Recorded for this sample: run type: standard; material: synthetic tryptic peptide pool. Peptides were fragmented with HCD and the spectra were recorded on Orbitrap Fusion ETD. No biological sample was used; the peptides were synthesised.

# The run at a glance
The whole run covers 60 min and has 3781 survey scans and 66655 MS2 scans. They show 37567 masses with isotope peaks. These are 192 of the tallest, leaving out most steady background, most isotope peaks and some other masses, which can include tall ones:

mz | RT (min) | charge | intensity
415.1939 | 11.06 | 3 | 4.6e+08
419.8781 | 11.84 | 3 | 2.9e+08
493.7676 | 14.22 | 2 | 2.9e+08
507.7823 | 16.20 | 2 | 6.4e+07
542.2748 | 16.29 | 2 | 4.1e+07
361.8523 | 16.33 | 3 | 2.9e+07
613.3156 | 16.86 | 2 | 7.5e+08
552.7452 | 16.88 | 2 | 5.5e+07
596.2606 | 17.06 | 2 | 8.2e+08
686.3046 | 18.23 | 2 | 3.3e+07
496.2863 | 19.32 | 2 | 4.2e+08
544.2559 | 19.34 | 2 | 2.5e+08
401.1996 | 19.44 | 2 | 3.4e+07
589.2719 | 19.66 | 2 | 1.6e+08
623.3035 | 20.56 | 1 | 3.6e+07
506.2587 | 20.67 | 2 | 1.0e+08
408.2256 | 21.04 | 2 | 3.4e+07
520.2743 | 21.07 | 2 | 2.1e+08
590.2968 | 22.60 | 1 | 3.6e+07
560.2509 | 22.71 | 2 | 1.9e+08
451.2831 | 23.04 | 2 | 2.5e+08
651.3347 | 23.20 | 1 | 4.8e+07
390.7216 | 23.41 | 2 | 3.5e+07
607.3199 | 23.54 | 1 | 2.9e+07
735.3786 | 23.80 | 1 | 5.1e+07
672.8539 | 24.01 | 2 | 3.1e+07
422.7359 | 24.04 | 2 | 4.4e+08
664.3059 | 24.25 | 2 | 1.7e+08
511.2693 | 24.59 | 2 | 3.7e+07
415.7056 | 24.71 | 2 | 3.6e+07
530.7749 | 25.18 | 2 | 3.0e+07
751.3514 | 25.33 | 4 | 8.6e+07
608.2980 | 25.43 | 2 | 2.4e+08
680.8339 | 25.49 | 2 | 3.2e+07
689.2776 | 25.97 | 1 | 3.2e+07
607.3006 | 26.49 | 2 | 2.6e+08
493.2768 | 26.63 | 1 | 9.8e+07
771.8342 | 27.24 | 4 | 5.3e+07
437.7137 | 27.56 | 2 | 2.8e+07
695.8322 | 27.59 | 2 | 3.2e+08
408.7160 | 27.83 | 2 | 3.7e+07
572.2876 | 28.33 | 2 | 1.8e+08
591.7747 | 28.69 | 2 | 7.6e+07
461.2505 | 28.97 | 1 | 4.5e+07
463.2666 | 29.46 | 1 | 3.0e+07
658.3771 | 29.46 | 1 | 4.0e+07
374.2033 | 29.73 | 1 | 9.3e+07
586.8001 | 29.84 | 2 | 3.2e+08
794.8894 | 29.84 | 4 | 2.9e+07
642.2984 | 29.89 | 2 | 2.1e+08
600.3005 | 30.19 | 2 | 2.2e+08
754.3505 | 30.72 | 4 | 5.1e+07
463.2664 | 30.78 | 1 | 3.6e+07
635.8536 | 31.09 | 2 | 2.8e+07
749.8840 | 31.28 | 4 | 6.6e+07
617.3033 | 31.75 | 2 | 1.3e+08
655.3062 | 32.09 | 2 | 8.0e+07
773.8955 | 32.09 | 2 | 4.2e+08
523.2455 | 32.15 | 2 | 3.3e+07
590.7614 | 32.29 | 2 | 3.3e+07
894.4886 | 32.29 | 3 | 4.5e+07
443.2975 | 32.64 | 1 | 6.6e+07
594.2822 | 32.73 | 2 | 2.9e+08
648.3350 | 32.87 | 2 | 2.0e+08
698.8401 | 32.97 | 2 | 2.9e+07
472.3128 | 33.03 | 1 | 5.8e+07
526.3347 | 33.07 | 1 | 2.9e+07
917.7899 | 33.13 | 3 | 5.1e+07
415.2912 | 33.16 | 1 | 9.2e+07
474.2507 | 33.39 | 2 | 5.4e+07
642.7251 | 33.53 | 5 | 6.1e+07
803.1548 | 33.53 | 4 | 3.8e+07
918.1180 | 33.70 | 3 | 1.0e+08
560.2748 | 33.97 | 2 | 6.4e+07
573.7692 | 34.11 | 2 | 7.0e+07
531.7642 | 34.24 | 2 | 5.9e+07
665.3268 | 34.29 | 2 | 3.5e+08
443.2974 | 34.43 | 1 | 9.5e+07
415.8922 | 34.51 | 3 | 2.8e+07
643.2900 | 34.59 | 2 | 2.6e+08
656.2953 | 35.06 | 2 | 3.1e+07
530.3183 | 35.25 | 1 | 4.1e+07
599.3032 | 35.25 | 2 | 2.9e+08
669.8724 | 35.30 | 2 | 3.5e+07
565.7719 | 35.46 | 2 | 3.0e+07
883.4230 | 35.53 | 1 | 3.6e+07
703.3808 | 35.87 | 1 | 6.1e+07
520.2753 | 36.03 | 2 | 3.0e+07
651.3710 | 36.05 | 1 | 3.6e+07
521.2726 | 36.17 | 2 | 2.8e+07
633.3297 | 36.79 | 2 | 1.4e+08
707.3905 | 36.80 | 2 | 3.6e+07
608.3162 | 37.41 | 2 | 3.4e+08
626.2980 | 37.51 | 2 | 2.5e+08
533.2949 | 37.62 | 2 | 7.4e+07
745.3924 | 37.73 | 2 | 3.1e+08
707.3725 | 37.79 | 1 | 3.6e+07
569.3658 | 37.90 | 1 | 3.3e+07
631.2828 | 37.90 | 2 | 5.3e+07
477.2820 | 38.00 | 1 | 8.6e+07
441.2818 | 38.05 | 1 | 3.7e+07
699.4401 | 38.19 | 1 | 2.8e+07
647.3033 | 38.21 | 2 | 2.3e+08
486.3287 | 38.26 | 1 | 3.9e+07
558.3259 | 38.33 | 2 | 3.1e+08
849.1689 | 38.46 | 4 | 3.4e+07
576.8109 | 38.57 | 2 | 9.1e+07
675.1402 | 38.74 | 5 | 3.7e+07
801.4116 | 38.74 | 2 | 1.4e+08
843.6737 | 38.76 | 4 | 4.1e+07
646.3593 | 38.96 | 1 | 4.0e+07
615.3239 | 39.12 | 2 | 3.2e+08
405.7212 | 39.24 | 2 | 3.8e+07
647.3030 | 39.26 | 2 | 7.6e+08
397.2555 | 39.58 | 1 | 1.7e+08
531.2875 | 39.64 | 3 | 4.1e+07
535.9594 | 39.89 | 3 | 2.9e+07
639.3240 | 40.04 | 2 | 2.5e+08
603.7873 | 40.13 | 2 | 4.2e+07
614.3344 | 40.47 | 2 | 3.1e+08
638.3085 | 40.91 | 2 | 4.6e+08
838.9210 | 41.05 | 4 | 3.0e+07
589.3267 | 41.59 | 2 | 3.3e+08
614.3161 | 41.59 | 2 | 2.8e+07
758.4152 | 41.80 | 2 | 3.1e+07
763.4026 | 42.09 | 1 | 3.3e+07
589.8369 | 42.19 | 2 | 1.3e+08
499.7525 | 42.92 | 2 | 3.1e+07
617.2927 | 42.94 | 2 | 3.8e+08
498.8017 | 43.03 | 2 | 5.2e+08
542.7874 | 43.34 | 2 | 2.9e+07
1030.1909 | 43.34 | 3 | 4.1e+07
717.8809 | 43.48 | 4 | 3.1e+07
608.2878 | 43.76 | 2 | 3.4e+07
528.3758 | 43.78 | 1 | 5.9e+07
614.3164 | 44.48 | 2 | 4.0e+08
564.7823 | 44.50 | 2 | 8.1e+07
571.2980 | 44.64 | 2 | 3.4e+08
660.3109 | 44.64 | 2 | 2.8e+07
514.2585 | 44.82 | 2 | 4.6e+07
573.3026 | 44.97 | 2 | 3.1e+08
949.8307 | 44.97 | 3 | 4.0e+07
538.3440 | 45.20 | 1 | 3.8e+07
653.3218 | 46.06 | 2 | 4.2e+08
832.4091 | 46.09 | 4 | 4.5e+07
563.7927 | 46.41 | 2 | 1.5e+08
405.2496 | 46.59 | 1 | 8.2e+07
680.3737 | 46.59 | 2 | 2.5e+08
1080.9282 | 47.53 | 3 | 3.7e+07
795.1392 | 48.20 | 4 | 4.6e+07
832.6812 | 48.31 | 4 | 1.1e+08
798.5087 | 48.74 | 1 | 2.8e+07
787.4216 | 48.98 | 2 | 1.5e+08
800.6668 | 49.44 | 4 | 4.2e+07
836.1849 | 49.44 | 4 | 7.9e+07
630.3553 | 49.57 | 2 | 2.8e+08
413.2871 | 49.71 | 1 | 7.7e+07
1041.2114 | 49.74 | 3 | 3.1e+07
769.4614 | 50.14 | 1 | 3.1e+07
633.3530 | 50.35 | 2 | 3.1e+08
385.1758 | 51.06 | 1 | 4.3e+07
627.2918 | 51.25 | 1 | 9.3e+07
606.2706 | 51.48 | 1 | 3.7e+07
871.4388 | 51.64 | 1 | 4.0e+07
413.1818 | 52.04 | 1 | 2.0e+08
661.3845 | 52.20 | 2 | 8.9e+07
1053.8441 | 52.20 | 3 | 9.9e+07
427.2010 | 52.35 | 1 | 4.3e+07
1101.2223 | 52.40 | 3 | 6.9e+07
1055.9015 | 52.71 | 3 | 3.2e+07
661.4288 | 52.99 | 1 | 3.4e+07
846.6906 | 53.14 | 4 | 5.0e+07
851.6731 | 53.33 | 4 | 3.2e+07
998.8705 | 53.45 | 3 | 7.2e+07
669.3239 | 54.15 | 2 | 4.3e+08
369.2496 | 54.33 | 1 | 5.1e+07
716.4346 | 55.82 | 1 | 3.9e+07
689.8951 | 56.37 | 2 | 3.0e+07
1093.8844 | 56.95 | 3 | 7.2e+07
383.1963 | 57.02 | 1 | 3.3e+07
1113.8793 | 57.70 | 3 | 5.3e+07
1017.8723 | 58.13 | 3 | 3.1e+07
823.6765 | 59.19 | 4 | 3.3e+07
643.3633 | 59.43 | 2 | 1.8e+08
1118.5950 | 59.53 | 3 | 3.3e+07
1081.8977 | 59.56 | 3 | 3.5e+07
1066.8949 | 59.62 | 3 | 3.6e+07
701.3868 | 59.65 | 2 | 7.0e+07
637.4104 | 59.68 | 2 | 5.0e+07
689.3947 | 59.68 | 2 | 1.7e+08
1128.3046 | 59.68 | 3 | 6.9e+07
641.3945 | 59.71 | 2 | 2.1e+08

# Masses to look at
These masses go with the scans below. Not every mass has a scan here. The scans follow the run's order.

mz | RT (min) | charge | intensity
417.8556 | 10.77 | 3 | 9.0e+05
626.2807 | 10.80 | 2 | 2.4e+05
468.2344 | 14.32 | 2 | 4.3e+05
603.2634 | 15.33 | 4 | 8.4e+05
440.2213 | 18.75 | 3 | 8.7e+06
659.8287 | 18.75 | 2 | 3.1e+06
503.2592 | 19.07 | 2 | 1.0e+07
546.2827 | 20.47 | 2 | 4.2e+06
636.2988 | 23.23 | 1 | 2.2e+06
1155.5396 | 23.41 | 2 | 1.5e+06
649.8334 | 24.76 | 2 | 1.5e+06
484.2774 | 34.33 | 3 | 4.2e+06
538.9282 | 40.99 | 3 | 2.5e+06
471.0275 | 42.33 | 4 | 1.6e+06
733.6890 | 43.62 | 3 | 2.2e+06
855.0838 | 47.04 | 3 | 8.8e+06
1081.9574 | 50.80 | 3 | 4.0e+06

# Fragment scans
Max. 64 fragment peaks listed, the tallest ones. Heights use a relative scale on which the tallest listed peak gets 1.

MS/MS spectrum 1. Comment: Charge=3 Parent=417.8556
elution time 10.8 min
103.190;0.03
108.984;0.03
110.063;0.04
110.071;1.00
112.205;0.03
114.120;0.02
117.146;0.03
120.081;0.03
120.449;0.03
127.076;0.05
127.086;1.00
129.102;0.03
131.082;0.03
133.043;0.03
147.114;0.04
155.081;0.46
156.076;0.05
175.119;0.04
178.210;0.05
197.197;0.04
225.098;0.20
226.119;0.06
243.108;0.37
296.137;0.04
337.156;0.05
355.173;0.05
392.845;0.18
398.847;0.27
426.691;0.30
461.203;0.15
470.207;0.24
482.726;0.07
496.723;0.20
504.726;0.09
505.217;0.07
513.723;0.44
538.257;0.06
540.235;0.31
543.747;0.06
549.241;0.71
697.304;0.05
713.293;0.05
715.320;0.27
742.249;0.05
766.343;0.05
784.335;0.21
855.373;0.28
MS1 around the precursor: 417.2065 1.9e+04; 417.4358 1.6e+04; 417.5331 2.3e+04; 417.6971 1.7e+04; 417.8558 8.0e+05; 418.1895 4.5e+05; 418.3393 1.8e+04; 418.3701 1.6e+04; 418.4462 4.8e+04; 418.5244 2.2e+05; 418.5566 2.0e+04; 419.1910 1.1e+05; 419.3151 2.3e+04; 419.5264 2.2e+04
Ranking:
#1 GPASSHC(cam)QLAHS	99%
Ion assignments: imm(H) 110.071 | a2 127.086 | imm(C(cam)) 133.043 | b2 155.081 | y2-H2O 225.098 | b3 226.119 | y2 243.108 | y3-H2O 296.137 | y11+++ 398.847 | y7++ 426.691 | y8++ 470.207 | y9++ 513.723 | y5-NH3 538.257 | y10-H2O++ 540.235 | y10++ 549.241 | y6-H2O 697.304 | y6 715.320

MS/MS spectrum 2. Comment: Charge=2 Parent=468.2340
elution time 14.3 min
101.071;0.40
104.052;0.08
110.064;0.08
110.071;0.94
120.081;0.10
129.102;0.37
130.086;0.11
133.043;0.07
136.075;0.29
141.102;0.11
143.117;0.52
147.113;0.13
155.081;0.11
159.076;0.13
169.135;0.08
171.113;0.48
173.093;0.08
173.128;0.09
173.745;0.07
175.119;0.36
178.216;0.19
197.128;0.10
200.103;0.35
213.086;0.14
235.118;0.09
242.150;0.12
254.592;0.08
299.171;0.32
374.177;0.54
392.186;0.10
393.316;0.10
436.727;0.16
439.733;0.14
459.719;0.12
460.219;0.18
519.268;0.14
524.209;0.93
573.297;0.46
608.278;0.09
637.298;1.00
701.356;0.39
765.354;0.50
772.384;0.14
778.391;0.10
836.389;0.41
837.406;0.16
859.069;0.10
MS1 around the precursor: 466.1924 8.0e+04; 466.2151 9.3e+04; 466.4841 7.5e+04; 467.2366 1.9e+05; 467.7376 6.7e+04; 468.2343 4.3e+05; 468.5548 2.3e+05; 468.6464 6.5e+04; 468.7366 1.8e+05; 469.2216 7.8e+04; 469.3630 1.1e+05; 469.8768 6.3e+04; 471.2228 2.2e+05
Ranking:
#1 VAQLSM(ox)DR	99%
Ion assignments: imm(Q) 101.071 | imm(M) 104.052 | a2 143.117 | b2 171.113 | y1 175.119 | internal AQ 200.103 | internal QL 242.150 | b3 299.171 | y6-H2O++ 374.177 | prec-NH3++ 459.719 | y4-CH4SO 460.219 | y4 524.209 | y5-CH4SO 573.297 | y5 637.298 | y6-CH4SO 701.356 | y6 765.354 | y7-CH4SO 772.384 | y7 836.389 | y7 isotope 837.406

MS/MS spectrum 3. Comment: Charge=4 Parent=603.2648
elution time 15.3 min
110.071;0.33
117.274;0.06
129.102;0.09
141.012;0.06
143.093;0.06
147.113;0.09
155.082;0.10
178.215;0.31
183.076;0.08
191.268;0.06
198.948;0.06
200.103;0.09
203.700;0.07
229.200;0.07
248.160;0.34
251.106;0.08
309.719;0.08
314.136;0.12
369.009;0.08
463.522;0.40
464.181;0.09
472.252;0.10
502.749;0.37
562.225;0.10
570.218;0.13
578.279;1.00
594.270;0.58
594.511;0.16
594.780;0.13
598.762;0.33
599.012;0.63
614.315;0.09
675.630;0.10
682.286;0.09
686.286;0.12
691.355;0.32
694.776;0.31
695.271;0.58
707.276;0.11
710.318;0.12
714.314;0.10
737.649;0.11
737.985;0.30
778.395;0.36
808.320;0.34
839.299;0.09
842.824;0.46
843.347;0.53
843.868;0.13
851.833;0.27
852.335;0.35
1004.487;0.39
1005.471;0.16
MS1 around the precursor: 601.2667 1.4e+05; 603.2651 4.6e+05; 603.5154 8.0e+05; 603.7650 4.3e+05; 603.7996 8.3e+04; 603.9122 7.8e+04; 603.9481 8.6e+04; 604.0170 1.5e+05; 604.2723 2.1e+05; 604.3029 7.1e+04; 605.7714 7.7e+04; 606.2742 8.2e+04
Ranking:
#1 QAADSDHPSSAHSDPESLGGTDTK	90%
Ion assignments: imm(H) 110.071 | y1-H2O 129.102 | y1 147.113 | b2-NH3 183.076 | b2 200.103 | y2 248.160 | internal PES 314.136 | y10++ 502.749 | b6-H2O 570.218 | y6 578.279 | y12-H2O++ 594.780 | prec-H2O++++ 598.762 | prec-NH3++++ 599.012 | y20+++ 675.630 | y7 691.355 | b14-H2O++ 694.776 | b14-NH3++ 695.271 | b7-H2O 707.276 | y22+++ 737.649 | y8 778.395 | b16-NH3++ 808.320 | b17-NH3++ 851.833 | b17-NH3++ isotope 852.335 | y10 1004.487

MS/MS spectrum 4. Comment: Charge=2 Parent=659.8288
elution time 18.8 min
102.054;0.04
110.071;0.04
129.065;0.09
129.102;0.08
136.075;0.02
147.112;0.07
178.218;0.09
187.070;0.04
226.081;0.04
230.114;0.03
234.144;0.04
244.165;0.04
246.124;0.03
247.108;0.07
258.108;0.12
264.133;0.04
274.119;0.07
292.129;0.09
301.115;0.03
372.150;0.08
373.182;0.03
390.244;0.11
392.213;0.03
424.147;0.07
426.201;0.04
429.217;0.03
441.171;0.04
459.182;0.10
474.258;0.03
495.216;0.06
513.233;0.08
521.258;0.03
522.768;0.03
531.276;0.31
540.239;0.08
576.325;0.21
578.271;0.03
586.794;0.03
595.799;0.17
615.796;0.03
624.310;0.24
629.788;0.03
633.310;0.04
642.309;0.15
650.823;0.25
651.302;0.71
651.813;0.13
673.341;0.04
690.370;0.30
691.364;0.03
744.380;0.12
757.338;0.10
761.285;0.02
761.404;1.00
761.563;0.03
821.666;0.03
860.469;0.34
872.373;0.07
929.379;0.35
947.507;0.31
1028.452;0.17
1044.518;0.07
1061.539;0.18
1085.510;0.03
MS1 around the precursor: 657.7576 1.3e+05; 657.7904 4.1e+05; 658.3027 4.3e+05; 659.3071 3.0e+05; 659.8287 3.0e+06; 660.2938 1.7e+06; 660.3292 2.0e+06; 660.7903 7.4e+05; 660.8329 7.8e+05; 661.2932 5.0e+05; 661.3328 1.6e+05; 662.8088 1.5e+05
Ranking:
#1 AGENSVANWRSK	99%
Ion assignments: imm(E) 102.054 | b2 129.065 | y1-H2O 129.102 | y1 147.112 | internal GE 187.070 | a3 230.114 | y2 234.144 | b3 258.108 | internal GEN 301.115 | b4 372.150 | y3 390.244 | b5-H2O 441.171 | b5 459.182 | y8++ 474.258 | y9-NH3++ 522.768 | y9++ 531.276 | b6-H2O 540.239 | y4 576.325 | b11-NH3++ 578.271 | y10++ 595.799 | y11-NH3++ 615.796 | y11++ 624.310 | prec-H2O++ 650.823 | prec-NH3++ 651.302 | prec-NH3++ isotope 651.813 | y5-NH3 673.341 | y5 690.370 | y5 isotope 691.364 | y6-NH3 744.380 | y6 761.404 | y7 860.469 | y8 947.507 | y9-NH3 1044.518 | y9 1061.539 | b10 1085.510

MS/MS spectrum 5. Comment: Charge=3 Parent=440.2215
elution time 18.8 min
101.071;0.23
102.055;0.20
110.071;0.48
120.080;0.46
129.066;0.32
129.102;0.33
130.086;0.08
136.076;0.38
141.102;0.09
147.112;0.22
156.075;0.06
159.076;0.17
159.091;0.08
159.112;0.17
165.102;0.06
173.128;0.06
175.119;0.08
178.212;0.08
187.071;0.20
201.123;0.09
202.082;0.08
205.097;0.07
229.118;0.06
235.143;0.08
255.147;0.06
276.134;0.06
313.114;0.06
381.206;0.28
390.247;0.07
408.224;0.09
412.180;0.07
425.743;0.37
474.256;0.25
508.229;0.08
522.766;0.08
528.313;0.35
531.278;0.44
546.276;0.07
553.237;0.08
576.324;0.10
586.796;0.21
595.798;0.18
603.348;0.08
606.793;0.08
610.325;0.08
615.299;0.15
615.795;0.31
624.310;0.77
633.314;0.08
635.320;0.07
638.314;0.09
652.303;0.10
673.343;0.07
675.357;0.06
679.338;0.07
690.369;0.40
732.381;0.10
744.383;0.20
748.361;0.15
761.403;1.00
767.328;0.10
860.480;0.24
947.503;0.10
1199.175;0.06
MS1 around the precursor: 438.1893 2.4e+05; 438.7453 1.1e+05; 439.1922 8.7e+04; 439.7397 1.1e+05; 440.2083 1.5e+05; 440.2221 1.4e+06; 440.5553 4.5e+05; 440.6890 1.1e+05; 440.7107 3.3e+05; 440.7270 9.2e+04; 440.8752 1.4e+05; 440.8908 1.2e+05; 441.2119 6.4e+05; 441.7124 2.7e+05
Same neutral mass as scan 4, in a different charge state and at about the same time. The peaks in common include that scan's y5, y6, y7, y8, y8++, y9++, y10++ and y11++.
Ranking:
#1 AGENSVANWRSK	99%
Ion assignments: a2 101.071 | imm(E) 102.055 | b2 129.066 | y1-H2O 129.102 | y1-NH3 130.086 | y1 147.112 | internal GE-CO 159.076 | imm(W) 159.091 | internal GE 187.071 | internal NS 202.082 | y6++ 381.206 | y3 390.247 | y8++ 474.256 | y9-NH3++ 522.766 | y9++ 531.278 | y4 576.324 | y10++ 595.798 | y11-H2O++ 615.299 | y11-NH3++ 615.795 | y11++ 624.310 | y5-NH3 673.343 | y5 690.369 | y6-NH3 744.383 | y6 761.403 | y7 860.480 | y8 947.503

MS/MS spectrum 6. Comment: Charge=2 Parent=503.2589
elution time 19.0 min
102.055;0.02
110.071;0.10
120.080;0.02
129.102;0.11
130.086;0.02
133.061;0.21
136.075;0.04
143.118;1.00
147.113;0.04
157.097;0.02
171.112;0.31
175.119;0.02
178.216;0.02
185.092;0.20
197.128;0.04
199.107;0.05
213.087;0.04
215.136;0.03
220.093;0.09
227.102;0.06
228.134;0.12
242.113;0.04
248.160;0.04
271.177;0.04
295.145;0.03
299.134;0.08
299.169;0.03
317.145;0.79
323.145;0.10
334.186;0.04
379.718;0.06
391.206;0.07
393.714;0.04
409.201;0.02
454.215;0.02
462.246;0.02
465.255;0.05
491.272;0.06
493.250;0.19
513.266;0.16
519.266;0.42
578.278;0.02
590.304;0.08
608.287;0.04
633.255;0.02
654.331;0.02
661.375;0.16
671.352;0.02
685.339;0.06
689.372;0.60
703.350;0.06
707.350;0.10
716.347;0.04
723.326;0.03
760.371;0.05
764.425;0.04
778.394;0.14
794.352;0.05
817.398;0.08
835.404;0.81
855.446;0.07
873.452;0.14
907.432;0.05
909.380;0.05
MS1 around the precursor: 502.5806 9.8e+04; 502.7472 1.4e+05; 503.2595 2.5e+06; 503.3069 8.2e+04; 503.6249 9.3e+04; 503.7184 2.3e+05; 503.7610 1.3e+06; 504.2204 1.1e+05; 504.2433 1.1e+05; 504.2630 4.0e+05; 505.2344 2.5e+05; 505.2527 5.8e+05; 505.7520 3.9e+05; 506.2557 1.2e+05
Ranking:
#1 GLGAGHPVPSGG	99%
Ion assignments: imm(H) 110.071 | y2 133.061 | a2 143.118 | internal PS-CO 157.097 | b2 171.112 | internal PS 185.092 | internal PV 197.128 | y3 220.093 | b3 228.134 | internal PSG 242.113 | a4 271.177 | y4-H2O 299.134 | b4 299.169 | y4 317.145 | internal GAGH 323.145 | internal HPV 334.186 | internal GHPV 391.206 | b9++ 393.714 | y10-H2O++ 409.201 | a6 465.255 | b6 493.250 | y6 513.266 | b7 590.304 | a8 661.375 | b8 689.372 | y8 707.350 | y9-H2O 760.371 | y10-H2O 817.398 | y10 835.404 | b10-H2O 855.446 | b10 873.452

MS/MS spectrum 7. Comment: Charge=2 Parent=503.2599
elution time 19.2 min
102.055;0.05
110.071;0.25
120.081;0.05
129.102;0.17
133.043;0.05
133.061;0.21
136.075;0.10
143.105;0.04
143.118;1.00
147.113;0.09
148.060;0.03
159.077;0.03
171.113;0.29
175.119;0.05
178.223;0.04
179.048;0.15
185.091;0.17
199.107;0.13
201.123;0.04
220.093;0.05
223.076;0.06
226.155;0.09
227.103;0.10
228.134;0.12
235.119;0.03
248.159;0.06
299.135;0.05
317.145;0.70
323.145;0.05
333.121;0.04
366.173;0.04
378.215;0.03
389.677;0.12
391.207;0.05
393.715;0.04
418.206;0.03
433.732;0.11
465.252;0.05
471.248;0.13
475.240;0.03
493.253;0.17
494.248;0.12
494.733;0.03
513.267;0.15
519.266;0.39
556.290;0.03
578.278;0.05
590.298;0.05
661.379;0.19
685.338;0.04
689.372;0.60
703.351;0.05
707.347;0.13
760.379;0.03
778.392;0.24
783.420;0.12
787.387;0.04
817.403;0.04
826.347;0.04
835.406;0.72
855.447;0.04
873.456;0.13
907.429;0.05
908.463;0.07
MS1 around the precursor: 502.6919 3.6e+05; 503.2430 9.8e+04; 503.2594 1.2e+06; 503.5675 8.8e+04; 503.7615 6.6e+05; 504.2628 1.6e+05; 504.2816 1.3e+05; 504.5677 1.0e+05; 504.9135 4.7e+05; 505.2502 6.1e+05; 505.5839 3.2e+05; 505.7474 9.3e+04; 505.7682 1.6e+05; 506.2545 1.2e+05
The same precursor as scan 6 and at about the same time. Shared peaks include that scan's b9++, b10, y2, y3, y4, y6, y8 and y10.
Ranking:
#1 GLGAGHPVPSGG	99%
Ion assignments: imm(H) 110.071 | y2 133.061 | a2 143.118 | b2 171.113 | internal PS 185.091 | y3 220.093 | b3 228.134 | internal HP 235.119 | y4-H2O 299.135 | y4 317.145 | internal GAGH 323.145 | internal GHPV 391.207 | b9++ 393.715 | y10++ 418.206 | a6 465.252 | b6-H2O 475.240 | b6 493.253 | prec-H2O++ 494.248 | y6 513.267 | b7 590.298 | a8 661.379 | b8 689.372 | y8 707.347 | y9-H2O 760.379 | y10 835.406 | b10-H2O 855.447 | b10 873.456

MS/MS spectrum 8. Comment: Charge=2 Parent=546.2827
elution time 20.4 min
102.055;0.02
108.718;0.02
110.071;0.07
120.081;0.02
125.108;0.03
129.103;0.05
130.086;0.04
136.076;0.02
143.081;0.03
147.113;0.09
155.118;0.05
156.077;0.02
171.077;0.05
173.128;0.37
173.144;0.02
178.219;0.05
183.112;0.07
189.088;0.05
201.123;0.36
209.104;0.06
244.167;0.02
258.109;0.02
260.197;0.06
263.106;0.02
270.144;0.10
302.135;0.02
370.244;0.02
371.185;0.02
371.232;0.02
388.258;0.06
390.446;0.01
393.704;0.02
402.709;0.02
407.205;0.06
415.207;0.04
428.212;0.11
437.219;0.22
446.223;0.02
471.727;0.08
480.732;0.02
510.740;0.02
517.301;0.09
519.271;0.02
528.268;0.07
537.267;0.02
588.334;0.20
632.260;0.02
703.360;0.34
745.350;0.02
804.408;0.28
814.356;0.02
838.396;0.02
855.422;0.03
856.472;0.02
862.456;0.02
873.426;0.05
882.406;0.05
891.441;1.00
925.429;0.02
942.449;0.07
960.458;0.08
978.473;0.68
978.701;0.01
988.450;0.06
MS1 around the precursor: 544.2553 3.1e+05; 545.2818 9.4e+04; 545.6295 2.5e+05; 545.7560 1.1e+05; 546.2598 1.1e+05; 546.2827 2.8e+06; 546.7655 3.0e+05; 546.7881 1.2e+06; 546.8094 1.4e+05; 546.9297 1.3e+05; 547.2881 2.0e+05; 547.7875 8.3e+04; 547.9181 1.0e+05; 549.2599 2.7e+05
Ranking:
#1 LSSTDAEQLK	99%
Ion assignments: imm(E) 102.055 | y1-H2O 129.103 | y1-NH3 130.086 | y1 147.113 | internal ST-H2O 171.077 | a2 173.128 | b2-H2O 183.112 | internal ST 189.088 | b2 201.123 | internal EQ 258.109 | y2 260.197 | b3-H2O 270.144 | y3-H2O 370.244 | y3-NH3 371.232 | y3 388.258 | y7-H2O++ 393.704 | y7++ 402.709 | y8-H2O++ 437.219 | y8++ 446.223 | y9-H2O++ 480.732 | y4 517.301 | y5 588.334 | y6 703.360 | y7 804.408 | b8-H2O 814.356 | y8-H2O 873.426 | y8 891.441 | y9-H2O 960.458 | y9 978.473

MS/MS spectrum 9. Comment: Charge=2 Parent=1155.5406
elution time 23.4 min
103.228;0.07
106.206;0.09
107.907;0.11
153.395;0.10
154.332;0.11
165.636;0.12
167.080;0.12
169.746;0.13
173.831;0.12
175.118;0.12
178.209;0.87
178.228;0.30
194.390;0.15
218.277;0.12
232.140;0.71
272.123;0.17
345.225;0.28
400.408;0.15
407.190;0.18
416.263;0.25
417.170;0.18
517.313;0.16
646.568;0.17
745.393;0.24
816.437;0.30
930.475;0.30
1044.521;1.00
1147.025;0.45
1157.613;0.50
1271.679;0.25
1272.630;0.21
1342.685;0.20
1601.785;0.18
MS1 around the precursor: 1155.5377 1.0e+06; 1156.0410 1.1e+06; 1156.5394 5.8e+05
Ranking:
#1 PSSYSSTGSNANINNANNTALGR	98%
Ion assignments: b2-H2O 167.080 | y1 175.118 | y2 232.140 | b3 272.123 | y3 345.225 | y4 416.263 | b4-H2O 417.170 | y5 517.313 | y7 745.393 | y8 816.437 | y9 930.475 | y10 1044.521 | prec-NH3++ 1147.025 | y11 1157.613 | y13 1342.685

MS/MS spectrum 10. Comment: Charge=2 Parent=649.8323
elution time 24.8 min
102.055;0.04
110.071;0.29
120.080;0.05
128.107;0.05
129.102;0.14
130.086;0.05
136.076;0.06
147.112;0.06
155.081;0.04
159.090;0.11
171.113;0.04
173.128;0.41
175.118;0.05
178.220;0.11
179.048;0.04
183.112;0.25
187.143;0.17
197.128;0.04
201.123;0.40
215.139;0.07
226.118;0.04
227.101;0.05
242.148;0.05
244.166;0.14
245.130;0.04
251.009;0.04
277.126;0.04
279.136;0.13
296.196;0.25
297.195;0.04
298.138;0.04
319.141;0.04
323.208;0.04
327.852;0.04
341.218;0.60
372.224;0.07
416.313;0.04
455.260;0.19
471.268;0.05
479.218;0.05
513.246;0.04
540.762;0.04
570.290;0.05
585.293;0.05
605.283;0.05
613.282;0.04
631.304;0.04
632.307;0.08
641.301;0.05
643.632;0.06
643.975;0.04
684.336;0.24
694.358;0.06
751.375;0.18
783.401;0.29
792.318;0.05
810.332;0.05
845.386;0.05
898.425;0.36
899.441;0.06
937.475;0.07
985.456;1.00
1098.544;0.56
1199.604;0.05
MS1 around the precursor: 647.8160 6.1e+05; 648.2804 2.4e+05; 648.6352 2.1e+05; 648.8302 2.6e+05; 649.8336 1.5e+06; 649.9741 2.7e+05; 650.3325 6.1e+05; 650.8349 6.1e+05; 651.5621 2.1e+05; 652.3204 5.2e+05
Ranking:
#1 VTLSDVNDNPPK	99%
Ion assignments: y1-H2O 129.102 | y1-NH3 130.086 | y1 147.112 | a2 173.128 | b2-H2O 183.112 | internal TL-CO 187.143 | internal TL-H2O 197.128 | b2 201.123 | internal TL 215.139 | y2 244.166 | b3-H2O 296.196 | b3-H2O isotope 297.195 | y3-H2O 323.208 | y3 341.218 | y4 455.260 | y5 570.290 | y6 684.336 | y7 783.401 | y8 898.425 | y8 isotope 899.441 | y9 985.456 | y10 1098.544 | y11 1199.604

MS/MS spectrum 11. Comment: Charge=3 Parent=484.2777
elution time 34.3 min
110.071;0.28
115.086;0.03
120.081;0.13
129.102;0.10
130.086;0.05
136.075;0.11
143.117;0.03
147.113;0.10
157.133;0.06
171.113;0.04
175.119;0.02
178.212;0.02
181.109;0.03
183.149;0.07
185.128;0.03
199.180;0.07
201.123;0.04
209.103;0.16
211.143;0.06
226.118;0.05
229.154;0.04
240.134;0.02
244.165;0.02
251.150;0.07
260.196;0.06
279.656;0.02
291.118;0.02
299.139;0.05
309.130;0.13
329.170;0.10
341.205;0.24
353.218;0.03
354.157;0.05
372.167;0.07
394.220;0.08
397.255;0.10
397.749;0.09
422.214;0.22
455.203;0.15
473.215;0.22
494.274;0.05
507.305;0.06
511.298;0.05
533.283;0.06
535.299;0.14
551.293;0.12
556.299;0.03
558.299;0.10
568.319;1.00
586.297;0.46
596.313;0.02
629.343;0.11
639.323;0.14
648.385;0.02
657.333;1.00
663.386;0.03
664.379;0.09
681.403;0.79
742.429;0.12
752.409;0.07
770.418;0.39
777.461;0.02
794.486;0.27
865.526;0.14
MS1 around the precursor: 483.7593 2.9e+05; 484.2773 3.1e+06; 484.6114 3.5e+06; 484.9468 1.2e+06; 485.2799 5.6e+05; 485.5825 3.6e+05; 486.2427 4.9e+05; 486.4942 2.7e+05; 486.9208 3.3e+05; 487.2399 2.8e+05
Ranking:
#1 HAYTLALLGNHLK	99%
Ion assignments: imm(H) 110.071 | y1-H2O 129.102 | y1-NH3 130.086 | imm(Y) 136.075 | internal LG-CO 143.117 | y1 147.113 | internal LA-CO 157.133 | internal LG 171.113 | a2 181.109 | internal LA 185.128 | b2 209.103 | internal HL 251.150 | y2 260.196 | internal GNH 309.130 | b6++ 329.170 | y6++ 341.205 | b3-H2O 354.157 | b3 372.167 | y3 397.255 | y7++ 397.749 | internal LGNH 422.214 | b4-H2O 455.203 | b4 473.215 | y4-NH3 494.274 | y4 511.298 | y5-NH3 551.293 | a5 558.299 | y5 568.319 | b5 586.297 | b11++ 596.313 | a6 629.343 | b6-H2O 639.323 | b6 657.333 | y6-NH3 664.379 | y6 681.403 | a7 742.429 | b7-H2O 752.409 | b7 770.418 | y7-NH3 777.461 | y7 794.486 | y8 865.526

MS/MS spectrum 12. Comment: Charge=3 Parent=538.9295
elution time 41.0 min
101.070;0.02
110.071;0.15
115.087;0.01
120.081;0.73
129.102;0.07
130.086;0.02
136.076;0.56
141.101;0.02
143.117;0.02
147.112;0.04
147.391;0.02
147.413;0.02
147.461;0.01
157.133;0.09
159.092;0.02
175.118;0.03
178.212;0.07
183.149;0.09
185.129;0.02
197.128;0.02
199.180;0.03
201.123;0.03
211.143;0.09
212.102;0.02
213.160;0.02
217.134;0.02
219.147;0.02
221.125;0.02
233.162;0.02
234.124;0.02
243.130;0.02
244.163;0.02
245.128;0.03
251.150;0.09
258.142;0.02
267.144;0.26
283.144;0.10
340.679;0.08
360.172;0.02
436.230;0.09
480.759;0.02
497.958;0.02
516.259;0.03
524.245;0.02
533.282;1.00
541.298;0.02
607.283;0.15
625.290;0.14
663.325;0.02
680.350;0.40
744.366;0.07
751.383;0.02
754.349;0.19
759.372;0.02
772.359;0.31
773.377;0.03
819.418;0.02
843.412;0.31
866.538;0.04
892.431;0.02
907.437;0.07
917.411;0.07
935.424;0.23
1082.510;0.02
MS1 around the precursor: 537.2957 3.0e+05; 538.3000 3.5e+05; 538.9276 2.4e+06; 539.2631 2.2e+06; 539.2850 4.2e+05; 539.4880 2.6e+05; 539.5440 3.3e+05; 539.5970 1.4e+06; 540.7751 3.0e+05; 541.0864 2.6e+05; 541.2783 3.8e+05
Ranking:
#1 IHTGDTFYFPNFR	99%
Ion assignments: imm(H) 110.071 | imm(F) 120.081 | imm(Y) 136.076 | y1 175.118 | internal PN 212.102 | internal FP-CO 217.134 | internal FP 245.128 | b2 251.150 | y4++ 267.144 | y5++ 340.679 | y3 436.230 | y4-NH3 516.259 | b5 524.245 | y4 533.282 | b6-H2O 607.283 | b6 625.290 | y5-NH3 663.325 | y5 680.350 | a7 744.366 | b7-H2O 754.349 | b7 772.359 | y6 843.412 | a8 907.437 | b8-H2O 917.411 | b8 935.424

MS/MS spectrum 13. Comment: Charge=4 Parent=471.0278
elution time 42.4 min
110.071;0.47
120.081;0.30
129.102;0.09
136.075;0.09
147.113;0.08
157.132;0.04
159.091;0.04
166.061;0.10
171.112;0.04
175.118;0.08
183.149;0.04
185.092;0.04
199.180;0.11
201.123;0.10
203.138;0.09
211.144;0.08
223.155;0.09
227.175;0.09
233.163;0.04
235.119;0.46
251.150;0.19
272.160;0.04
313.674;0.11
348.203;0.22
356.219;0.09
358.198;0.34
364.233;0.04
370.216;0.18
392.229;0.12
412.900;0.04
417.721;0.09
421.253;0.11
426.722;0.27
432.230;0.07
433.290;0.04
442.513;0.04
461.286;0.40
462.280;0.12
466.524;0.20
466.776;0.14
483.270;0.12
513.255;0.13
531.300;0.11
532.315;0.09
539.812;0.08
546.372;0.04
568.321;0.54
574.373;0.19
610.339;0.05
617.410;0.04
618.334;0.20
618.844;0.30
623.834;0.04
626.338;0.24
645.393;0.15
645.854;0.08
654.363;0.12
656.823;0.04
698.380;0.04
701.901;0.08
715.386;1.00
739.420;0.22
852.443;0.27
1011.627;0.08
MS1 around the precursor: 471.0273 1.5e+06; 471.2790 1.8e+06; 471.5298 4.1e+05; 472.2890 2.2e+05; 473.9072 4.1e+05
Ranking:
#1 PHILLATGLIHPSVAWR	99%
Ion assignments: imm(H) 110.071 | imm(W) 159.091 | internal GL 171.112 | y1 175.118 | internal PS 185.092 | internal IL-CO 199.180 | internal HI-CO 223.155 | internal IL 227.175 | b2 235.119 | internal HI 251.150 | internal TGL 272.160 | b3 348.203 | y6++ 358.198 | internal HIL 364.233 | y11+++ 412.900 | y7-H2O++ 417.721 | internal GLIH 421.253 | y7++ 426.722 | y3 432.230 | a4 433.290 | b4 461.286 | prec-H2O++++ 466.524 | prec-NH3++++ 466.776 | y8++ 483.270 | y4 531.300 | y9++ 539.812 | a5 546.372 | y10++ 568.321 | b5 574.373 | y11-NH3++ 610.339 | y5 618.334 | y11++ 618.844 | y12-NH3++ 645.854 | y12++ 654.363 | y13-H2O++ 701.901 | y6 715.386 | y7 852.443 | b10-H2O 1011.627

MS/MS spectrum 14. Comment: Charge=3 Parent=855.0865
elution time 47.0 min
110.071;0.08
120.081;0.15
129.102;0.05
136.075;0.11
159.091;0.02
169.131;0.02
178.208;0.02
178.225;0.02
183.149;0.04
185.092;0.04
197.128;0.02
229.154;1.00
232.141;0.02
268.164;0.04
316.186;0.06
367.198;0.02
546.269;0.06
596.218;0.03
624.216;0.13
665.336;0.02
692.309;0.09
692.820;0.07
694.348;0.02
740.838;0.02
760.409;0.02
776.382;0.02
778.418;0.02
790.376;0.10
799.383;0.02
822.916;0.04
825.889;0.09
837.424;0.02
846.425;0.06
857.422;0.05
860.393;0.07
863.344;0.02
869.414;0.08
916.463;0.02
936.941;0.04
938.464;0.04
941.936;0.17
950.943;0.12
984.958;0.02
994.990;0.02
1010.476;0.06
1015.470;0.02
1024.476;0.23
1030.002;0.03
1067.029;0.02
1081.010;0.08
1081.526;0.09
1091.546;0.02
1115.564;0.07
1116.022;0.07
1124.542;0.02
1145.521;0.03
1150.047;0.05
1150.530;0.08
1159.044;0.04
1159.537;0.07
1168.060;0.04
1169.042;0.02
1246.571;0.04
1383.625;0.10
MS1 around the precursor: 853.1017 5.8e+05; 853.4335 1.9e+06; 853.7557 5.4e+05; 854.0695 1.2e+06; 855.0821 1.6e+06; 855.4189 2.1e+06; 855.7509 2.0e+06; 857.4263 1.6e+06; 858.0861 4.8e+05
Ranking:
#1 GDGPC(cam)HPAAGVNIHPVASYFLSSPL	99%
Ion assignments: imm(H) 110.071 | imm(F) 120.081 | imm(Y) 136.075 | internal PV-CO 169.131 | internal SP 185.092 | internal PV 197.128 | y2 229.154 | internal PVA 268.164 | y3 316.186 | a6 596.218 | b6 624.216 | internal PVASYF 665.336 | b14++ 692.309 | b14++ isotope 692.820 | b15++ 740.838 | b16++ 790.376 | b17++ 825.889 | b18-H2O++ 860.393 | b9 863.344 | b18++ 869.414 | b19-H2O++ 941.936 | b19++ 950.943 | b20-H2O++ 1015.470 | b20++ 1024.476 | b21++ 1081.010 | b21++ isotope 1081.526 | b22-NH3++ 1116.022 | b22++ 1124.542 | b23-H2O++ 1159.044 | b23-NH3++ 1159.537 | b23++ 1168.060 | b13 1246.571 | b14 1383.625

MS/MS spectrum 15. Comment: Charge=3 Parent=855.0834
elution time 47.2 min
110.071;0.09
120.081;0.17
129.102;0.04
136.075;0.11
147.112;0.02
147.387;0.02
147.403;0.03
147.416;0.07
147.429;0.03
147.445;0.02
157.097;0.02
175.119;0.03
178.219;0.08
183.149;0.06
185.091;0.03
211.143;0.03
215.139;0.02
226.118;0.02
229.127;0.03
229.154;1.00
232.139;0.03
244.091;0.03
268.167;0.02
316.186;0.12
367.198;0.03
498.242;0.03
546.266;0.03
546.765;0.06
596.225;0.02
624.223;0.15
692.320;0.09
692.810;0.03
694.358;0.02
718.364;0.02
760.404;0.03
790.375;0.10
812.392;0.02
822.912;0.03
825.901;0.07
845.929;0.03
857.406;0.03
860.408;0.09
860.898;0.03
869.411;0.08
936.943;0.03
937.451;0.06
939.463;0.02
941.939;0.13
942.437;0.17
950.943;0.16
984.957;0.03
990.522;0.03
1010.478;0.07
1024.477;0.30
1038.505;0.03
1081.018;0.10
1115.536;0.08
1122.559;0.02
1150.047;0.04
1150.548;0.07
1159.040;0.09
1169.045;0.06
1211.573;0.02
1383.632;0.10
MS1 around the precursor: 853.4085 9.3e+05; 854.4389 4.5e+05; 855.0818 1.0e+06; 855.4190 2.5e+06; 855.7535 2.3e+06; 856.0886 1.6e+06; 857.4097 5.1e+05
The same precursor as scan 14 and at about the same time. The peaks in common include that scan's b16++, b17++, b18++, b19++, b20++, b21++, y2 and y3.
Ranking:
#1 GDGPC(cam)HPAAGVNIHPVASYFLSSPL	90%
Ion assignments: imm(H) 110.071 | imm(F) 120.081 | internal GV-CO 129.102 | imm(Y) 136.075 | internal GV 157.097 | internal SP 185.091 | y2-H2O 211.143 | y2 229.154 | internal PVA 268.167 | y3 316.186 | a6 596.225 | b6 624.223 | b14++ 692.320 | b16++ 790.375 | b17++ 825.901 | b18-H2O++ 860.408 | b18-NH3++ 860.898 | b18++ 869.411 | b19-H2O++ 941.939 | b19-NH3++ 942.437 | b19++ 950.943 | b20++ 1024.477 | b21++ 1081.018 | b22-H2O++ 1115.536 | b23-H2O++ 1159.040 | b14 1383.632

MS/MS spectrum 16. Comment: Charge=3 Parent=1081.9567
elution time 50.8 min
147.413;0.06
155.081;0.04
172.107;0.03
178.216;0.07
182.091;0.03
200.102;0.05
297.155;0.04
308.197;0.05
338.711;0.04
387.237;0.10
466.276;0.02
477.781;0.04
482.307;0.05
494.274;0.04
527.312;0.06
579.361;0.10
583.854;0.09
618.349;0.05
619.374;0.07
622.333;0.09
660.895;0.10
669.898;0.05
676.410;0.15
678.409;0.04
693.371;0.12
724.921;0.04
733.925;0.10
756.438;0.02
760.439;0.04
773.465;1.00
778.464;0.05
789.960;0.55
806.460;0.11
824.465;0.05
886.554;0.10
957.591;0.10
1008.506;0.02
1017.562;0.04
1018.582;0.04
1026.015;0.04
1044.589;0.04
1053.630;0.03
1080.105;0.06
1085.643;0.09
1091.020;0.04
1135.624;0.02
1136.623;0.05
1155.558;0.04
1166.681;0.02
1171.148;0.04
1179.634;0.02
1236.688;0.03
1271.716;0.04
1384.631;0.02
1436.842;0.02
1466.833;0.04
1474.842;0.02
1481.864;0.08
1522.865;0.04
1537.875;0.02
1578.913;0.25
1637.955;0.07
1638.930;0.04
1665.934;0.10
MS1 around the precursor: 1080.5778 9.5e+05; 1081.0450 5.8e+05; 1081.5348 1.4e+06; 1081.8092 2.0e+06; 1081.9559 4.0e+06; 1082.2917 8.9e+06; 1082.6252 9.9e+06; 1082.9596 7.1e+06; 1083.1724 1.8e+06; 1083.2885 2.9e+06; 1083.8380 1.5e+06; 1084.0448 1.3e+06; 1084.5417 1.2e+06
Ranking:
#1 QAPPPIRPAPQVLATQPPLWQALPPPPPLR	99%
Ion assignments: a2 172.107 | b2-H2O 182.091 | b2 200.102 | b3 297.155 | internal PPI 308.197 | y6++ 338.711 | y7++ 387.237 | y4 482.307 | internal PPLW 494.274 | y5 579.361 | b12-NH3++ 618.349 | internal PPLWQ 622.333 | y6 676.410 | internal PPLWQA 693.371 | y7-NH3 756.438 | b7 760.439 | y7 773.465 | y14++ 789.960 | b16-H2O++ 824.465 | y8 886.554 | y9 957.591 | b20++ 1080.105 | y10 1085.643 | b11-H2O 1135.624 | b11-NH3 1136.623 | b22-NH3++ 1171.148 | b22++ 1179.634 | y11 1271.716 | b14 1436.842 | y13 1481.864 | y28++ 1522.865 | b15 1537.875 | y14 1578.913 | a16 1637.955 | b16 1665.934

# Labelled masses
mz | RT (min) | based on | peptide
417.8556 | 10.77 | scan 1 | GPASSHC(cam)QLAHS
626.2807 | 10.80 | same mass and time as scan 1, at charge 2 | GPASSHC(cam)QLAHS
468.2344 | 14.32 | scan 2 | VAQLSM(ox)DR
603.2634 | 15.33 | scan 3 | QAADSDHPSSAHSDPESLGGTDTK
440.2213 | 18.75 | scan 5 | AGENSVANWRSK
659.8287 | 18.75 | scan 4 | AGENSVANWRSK
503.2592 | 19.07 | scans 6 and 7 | GLGAGHPVPSGG
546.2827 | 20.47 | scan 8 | LSSTDAEQLK
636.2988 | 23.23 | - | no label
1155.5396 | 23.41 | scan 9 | PSSYSSTGSNANINNANNTALGR
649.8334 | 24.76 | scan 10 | VTLSDVNDNPPK
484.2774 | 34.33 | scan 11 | HAYTLALLGNHLK
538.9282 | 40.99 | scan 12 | IHTGDTFYFPNFR
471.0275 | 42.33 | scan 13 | PHILLATGLIHPSVAWR
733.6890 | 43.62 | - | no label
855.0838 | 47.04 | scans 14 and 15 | GDGPC(cam)HPAAGVNIHPVASYFLSSPL
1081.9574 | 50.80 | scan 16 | QAPPPIRPAPQVLATQPPLWQALPPPPPLR